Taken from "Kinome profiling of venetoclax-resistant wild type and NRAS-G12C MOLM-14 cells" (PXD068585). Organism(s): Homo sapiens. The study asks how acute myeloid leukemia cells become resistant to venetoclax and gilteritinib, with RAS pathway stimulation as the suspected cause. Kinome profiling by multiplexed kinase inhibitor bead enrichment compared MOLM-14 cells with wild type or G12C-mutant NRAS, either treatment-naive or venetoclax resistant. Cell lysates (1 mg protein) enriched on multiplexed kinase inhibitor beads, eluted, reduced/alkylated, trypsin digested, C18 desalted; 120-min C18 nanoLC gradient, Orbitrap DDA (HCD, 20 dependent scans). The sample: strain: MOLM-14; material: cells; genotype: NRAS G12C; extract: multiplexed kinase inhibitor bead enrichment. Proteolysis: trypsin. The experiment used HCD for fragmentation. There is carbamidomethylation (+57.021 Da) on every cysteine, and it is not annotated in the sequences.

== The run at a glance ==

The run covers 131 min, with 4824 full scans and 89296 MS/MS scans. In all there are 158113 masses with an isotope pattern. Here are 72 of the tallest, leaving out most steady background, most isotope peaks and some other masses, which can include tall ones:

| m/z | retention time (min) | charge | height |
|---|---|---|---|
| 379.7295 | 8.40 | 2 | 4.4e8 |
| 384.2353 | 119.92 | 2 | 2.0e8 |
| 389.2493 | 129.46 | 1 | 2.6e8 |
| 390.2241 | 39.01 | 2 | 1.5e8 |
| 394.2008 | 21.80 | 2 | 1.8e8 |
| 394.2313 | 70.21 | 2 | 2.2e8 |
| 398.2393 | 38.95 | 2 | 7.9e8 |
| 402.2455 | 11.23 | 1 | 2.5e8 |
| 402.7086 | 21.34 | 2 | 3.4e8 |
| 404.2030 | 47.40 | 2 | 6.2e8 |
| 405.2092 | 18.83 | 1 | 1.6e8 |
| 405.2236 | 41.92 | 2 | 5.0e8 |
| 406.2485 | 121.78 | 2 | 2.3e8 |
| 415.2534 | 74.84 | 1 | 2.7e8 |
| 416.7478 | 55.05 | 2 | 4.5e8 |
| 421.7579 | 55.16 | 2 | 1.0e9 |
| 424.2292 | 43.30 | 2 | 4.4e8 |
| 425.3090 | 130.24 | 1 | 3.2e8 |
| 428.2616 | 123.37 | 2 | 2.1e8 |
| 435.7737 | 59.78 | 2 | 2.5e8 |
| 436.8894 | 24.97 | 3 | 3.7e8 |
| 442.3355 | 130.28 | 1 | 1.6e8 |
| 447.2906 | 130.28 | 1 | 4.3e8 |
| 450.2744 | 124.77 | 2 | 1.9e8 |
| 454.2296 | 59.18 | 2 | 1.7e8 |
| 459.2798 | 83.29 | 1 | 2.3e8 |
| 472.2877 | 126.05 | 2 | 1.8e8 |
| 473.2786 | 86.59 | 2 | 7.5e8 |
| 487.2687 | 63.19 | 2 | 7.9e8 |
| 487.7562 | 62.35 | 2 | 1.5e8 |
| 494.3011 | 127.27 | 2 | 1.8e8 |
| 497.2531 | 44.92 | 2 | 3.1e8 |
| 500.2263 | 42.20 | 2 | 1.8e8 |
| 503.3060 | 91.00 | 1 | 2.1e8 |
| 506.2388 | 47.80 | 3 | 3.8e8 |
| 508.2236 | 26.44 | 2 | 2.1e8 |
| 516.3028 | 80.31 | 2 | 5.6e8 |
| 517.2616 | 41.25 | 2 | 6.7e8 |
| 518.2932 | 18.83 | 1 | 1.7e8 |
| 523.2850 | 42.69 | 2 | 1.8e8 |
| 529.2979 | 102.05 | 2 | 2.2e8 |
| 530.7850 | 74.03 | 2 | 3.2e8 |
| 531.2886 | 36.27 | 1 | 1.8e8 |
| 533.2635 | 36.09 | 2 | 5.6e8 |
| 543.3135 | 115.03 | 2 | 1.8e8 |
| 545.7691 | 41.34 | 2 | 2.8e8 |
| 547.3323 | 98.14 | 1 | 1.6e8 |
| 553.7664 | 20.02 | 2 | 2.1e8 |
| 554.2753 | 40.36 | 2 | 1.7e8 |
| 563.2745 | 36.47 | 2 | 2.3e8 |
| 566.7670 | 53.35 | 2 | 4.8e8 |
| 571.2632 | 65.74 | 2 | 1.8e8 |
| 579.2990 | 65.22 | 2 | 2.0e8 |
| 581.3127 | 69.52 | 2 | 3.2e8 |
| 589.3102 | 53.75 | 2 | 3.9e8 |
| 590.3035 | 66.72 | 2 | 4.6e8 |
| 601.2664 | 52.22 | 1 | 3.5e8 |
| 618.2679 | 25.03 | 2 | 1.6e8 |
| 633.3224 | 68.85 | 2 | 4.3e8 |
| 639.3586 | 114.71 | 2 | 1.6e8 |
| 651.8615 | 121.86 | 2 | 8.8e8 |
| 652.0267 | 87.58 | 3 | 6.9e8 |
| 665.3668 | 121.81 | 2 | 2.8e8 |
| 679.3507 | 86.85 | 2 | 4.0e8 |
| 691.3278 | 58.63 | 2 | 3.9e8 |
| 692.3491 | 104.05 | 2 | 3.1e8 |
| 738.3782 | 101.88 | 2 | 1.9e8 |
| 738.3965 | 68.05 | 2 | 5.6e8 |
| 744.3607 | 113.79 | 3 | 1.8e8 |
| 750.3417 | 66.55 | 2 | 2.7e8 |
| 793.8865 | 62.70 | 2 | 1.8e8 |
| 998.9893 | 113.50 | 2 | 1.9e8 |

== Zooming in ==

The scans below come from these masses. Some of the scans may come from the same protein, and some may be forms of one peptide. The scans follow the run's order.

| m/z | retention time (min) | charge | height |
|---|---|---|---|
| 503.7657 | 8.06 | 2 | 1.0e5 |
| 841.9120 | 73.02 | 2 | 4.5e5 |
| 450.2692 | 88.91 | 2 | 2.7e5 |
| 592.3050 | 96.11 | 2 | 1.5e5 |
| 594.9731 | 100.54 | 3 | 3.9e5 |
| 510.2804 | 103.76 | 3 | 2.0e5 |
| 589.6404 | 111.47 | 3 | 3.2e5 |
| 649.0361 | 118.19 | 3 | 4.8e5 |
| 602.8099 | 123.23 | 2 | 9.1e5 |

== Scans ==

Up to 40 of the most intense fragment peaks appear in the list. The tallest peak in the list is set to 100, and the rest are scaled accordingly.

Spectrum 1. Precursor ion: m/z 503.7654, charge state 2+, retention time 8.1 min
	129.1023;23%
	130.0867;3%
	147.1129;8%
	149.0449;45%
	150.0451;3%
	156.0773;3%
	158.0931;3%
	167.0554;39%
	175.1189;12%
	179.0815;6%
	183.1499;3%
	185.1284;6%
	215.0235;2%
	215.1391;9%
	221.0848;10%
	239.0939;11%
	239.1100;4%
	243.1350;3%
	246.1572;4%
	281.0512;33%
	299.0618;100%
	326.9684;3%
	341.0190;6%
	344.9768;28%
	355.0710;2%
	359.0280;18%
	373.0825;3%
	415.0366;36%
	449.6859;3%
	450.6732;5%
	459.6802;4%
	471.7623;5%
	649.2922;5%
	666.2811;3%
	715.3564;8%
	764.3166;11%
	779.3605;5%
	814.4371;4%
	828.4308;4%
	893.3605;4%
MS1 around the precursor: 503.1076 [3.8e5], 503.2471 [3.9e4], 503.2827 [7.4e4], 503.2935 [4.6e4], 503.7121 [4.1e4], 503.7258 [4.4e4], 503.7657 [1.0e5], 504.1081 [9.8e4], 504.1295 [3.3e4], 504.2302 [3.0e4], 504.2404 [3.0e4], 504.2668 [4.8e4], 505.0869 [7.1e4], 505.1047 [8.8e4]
Assignment: KVLM(+15.99)ENEK [highly likely]
From: Cyclin-dependent kinase 9 (CDK9, P50750)
Explained peaks: y1-H2O (129.10), y1 (147.11), y6 (779.36), y1-NH3 (130.09), y5 (666.28)

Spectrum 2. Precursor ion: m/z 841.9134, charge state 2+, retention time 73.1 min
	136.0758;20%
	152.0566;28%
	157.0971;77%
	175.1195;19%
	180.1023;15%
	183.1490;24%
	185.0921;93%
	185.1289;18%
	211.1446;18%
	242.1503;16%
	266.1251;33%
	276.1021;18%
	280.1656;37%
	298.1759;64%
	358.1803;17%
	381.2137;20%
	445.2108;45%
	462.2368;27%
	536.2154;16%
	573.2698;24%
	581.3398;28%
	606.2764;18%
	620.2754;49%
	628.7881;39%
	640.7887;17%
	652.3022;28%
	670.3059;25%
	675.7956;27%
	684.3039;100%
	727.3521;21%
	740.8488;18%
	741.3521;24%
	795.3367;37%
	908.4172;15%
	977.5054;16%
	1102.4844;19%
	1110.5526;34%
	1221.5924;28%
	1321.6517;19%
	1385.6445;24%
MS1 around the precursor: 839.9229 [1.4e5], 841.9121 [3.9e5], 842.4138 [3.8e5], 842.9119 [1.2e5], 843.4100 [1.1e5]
Assignment: SPIM(+15.99)QGNTEQHQLAL [almost certain]
From: Cyclin-dependent kinase 9 (CDK9, P50750)
Explained peaks: b12++ (684.30), b2 (185.09), a2 (157.10), b3 (298.18), b11++ (620.28), b4 (445.21), b3-H2O (280.17), y10 (1110.55), int(QH) (266.13), y5 (581.34), y11-NH3 (1221.59), b12-NH3++ (675.80), y13-NH3++ (741.35), int(PI-CO) (183.15), y12 (1385.64), b5 (573.27), b4-CH4SO (381.21), b10 (1102.48), y12-CH4SO (1321.65), int(PI) (211.14), int(M(+15.99)Q) (276.10), y2-H2O (185.13), b13++ (740.85), int(PIM(+15.99)) (358.18), int(QL) (242.15)

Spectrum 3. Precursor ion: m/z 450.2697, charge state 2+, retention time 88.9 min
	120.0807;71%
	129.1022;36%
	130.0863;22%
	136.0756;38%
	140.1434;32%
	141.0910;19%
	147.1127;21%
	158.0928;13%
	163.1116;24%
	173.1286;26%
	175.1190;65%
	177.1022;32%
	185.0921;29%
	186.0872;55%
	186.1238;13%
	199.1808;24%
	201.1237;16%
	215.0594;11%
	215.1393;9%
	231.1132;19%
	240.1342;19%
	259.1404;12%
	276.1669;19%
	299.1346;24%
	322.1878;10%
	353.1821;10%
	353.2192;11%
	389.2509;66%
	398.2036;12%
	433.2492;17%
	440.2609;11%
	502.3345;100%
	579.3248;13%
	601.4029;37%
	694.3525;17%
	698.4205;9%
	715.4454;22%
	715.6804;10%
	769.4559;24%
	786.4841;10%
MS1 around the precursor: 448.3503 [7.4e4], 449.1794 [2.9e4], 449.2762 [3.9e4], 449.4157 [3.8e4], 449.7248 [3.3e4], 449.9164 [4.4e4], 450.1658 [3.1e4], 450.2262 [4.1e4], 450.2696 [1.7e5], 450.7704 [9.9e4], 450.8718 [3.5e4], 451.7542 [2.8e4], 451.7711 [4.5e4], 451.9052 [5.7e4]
Assignment: (+42.01)-AANVLITR [highly likely]
From: Cyclin-dependent kinase 9 (CDK9, P50750)
Explained peaks: y4 (502.33), y3 (389.25), y1 (175.12), int(AN) (186.09), y5 (601.40), b2 (185.09), y7-NH3 (769.46), b3 (299.13), y6 (715.45), y2 (276.17), y1-NH3 (158.09), b4 (398.20), y2-NH3 (259.14), y7 (786.48), y6-NH3 (698.42), int(IT) (215.14)

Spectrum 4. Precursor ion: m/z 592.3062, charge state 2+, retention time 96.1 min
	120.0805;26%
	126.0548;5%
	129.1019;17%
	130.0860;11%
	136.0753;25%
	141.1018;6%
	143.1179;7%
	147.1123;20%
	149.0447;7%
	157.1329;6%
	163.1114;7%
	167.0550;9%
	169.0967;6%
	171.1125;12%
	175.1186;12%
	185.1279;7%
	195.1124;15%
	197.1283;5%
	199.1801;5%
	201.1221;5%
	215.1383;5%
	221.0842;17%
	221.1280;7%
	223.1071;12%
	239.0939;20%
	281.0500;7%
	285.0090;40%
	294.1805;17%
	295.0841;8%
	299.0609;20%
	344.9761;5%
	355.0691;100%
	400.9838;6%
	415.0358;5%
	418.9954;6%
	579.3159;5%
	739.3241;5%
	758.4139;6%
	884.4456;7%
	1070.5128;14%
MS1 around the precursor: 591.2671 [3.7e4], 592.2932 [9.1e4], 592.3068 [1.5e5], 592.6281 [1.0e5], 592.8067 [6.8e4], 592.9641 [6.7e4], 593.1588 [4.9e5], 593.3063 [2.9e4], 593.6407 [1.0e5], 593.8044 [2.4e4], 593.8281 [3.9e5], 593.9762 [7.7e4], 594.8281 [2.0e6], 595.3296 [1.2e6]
Assignment: IGQ(+0.98)GTFGEVFK [almost certain]
From: Cyclin-dependent kinase 9 (CDK9, P50750)
Explained peaks: Imm-F (120.08), y1 (147.11), y1-H2O (129.10), y2 (294.18), y10 (1070.51), b2 (171.11), y1-NH3 (130.09), y8 (884.45), a2 (143.12), y5 (579.32)

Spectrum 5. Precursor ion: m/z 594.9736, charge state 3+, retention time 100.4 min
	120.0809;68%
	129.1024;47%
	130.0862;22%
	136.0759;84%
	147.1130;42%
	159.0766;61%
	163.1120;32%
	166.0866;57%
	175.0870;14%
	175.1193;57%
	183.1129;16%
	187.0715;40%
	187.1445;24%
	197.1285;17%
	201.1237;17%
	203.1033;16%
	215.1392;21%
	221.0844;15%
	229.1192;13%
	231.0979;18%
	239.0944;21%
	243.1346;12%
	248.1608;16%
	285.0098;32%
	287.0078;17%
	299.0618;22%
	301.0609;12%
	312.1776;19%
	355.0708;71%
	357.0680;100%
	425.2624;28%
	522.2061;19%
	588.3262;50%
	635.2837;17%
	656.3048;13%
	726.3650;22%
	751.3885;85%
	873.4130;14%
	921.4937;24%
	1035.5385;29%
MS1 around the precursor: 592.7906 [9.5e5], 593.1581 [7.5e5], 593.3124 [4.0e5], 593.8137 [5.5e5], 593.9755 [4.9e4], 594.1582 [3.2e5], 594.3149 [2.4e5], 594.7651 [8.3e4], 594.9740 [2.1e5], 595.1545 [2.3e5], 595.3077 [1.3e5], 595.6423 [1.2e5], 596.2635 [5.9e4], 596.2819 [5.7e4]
Assignment: VM(+15.99)QM(+15.99)LLNGLYYIHR [almost certain]
From: Cyclin-dependent kinase 9 (CDK9, P50750)
Explained peaks: y5 (751.39), Imm-Y (136.08), y1 (175.12), y4 (588.33), y8 (1035.54), y3 (425.26), y7 (921.49), b4 (522.21), y2 (312.18), b5 (635.28), b2-CH4SO (183.11)

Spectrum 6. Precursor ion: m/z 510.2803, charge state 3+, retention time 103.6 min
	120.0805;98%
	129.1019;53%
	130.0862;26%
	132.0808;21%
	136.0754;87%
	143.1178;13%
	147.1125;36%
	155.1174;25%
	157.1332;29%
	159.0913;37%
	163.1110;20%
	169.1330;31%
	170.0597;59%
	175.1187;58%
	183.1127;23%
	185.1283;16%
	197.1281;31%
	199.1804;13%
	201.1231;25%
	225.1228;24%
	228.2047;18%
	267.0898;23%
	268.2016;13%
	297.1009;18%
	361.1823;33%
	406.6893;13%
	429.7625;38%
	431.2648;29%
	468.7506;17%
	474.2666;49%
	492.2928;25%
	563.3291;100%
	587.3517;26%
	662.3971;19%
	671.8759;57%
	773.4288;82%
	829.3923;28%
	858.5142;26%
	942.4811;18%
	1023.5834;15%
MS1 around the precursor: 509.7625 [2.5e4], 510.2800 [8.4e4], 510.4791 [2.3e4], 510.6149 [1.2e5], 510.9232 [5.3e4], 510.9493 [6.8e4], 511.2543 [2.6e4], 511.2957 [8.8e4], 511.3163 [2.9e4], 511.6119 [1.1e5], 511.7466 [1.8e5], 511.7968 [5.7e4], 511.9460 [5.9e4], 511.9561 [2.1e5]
Assignment: WYRPPELLLGER [almost certain]
From: Cyclin-dependent kinase 9 (CDK9, P50750)
Explained peaks: Imm-Y (136.08), y1 (175.12), y11++ (671.88), y4 (474.27), Imm-W (159.09), y3 (361.18), b6 (829.39), y5 (587.35), b7 (942.48), y9 (1023.58), b6-NH3++ (406.69)

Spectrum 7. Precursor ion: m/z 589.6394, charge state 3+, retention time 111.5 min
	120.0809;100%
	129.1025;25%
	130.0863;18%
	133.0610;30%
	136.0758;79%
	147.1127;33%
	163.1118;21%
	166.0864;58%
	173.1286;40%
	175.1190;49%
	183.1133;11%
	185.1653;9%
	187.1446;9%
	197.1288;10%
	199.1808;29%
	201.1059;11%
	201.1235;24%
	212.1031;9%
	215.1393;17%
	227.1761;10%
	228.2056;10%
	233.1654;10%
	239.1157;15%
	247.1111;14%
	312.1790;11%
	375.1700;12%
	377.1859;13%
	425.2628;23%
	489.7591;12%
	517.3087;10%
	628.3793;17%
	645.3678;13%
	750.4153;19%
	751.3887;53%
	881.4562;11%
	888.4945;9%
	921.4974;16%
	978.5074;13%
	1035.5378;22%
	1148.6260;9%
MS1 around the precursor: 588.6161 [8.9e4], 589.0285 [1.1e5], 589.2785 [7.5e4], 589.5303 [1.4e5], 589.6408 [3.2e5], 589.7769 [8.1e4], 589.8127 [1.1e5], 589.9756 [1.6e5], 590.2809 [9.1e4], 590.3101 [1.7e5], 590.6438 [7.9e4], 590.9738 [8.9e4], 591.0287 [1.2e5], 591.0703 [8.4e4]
Against scan 5, this peptide measures about 16.00 Da lighter. The peaks in common include scan 5's y1, y2, y3, y5, y7 and y8.
Assignment: VM(+15.99)QMLLNGLYYIHR [almost certain]
From: Cyclin-dependent kinase 9 (CDK9, P50750)
Explained peaks: Imm-Y (136.08), y5 (751.39), y1 (175.12), y3 (425.26), y8 (1035.54), y7 (921.50), b2 (247.11), b3 (375.17), y2 (312.18), b2-CH4SO (183.11), y9 (1148.63)

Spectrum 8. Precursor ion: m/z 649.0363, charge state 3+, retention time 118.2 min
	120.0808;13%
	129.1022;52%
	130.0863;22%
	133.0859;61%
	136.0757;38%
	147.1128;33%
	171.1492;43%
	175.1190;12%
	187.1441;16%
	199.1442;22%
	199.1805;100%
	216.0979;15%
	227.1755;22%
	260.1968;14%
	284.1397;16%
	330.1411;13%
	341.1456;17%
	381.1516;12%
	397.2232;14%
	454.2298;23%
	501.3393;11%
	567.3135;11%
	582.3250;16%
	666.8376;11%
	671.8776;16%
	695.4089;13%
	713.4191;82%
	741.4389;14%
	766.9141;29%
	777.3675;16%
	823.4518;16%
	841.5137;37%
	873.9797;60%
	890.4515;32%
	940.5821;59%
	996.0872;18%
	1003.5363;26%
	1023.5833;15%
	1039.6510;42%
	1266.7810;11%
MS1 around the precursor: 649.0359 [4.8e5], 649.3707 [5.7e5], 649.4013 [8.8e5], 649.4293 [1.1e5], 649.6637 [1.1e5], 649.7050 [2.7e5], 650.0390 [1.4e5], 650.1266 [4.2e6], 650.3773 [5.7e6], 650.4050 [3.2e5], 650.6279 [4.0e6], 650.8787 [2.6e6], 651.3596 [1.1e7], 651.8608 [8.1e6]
Assignment: VVTLW(+3.99)YRPPELLLGER [about even]
From: Cyclin-dependent kinase 9 (CDK9, P50750), if the peptide is right
Explained peaks: y14++ (873.98), a2 (171.15), Imm-Y (136.08), y12++ (766.91), b2 (199.14), y11++ (671.88), y13++ (823.45), y9 (1023.58), y1 (175.12)

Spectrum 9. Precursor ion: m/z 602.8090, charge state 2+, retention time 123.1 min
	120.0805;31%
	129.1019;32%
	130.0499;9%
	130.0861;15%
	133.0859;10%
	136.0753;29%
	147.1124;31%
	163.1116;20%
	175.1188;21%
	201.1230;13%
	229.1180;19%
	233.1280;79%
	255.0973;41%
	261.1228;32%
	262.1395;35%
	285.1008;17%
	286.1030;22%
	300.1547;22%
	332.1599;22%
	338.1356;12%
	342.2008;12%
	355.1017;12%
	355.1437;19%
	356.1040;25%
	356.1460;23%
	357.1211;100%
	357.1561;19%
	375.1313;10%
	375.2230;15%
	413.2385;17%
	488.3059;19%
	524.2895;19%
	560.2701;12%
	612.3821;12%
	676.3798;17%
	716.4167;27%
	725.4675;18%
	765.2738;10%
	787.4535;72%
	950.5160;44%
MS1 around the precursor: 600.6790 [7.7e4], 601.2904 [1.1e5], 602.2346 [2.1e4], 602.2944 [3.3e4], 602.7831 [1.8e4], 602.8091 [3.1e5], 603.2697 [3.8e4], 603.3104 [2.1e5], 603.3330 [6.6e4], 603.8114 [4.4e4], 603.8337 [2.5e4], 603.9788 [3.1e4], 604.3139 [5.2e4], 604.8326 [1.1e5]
Assignment: (+42.01)-DPYALDLIDK [more likely than not]
From: Cyclin-dependent kinase 9 (CDK9, P50750), if the peptide is right
Explained peaks: y7 (787.45), y8 (950.52), b2 (255.10), y2 (262.14), y1-H2O (129.10), y1 (147.11), Imm-Y (136.08), y6 (716.42), int(ALD) (300.15), int(PYA) (332.16), y9++ (524.29), y4 (488.31), int(ALDL) (413.24), y1-NH3 (130.09), y3 (375.22), int(PYALD) (560.27), int(LDL) (342.20), a1 (130.05)

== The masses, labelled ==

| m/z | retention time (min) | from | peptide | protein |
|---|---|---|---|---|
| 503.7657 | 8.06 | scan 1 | KVLM(+15.99)ENEK | CDK9 |
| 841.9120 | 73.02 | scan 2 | SPIM(+15.99)QGNTEQHQLAL | CDK9 |
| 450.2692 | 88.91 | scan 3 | (+42.01)-AANVLITR | CDK9 |
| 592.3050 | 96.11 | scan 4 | IGQ(+0.98)GTFGEVFK | CDK9 |
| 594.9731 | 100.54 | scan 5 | VM(+15.99)QM(+15.99)LLNGLYYIHR | CDK9 |
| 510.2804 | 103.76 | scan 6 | WYRPPELLLGER | CDK9 |
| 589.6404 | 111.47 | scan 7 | VM(+15.99)QMLLNGLYYIHR | CDK9 |
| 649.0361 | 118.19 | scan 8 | VVTLW(+3.99)YRPPELLLGER (only a guess) | CDK9, if the peptide is right |
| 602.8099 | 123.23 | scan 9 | (+42.01)-DPYALDLIDK (uncertain) | CDK9, if the peptide is right |

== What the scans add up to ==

- Scans 1, 2, 3, 4, 5, 6 and 7: 6 peptides of Cyclin-dependent kinase 9 (CDK9, P50750). These scans cover residues 25-35, 49-56, 129-142, 152-159, 193-204 and 226-240 of its 372 residues. Scans 8 and 9 may belong here too.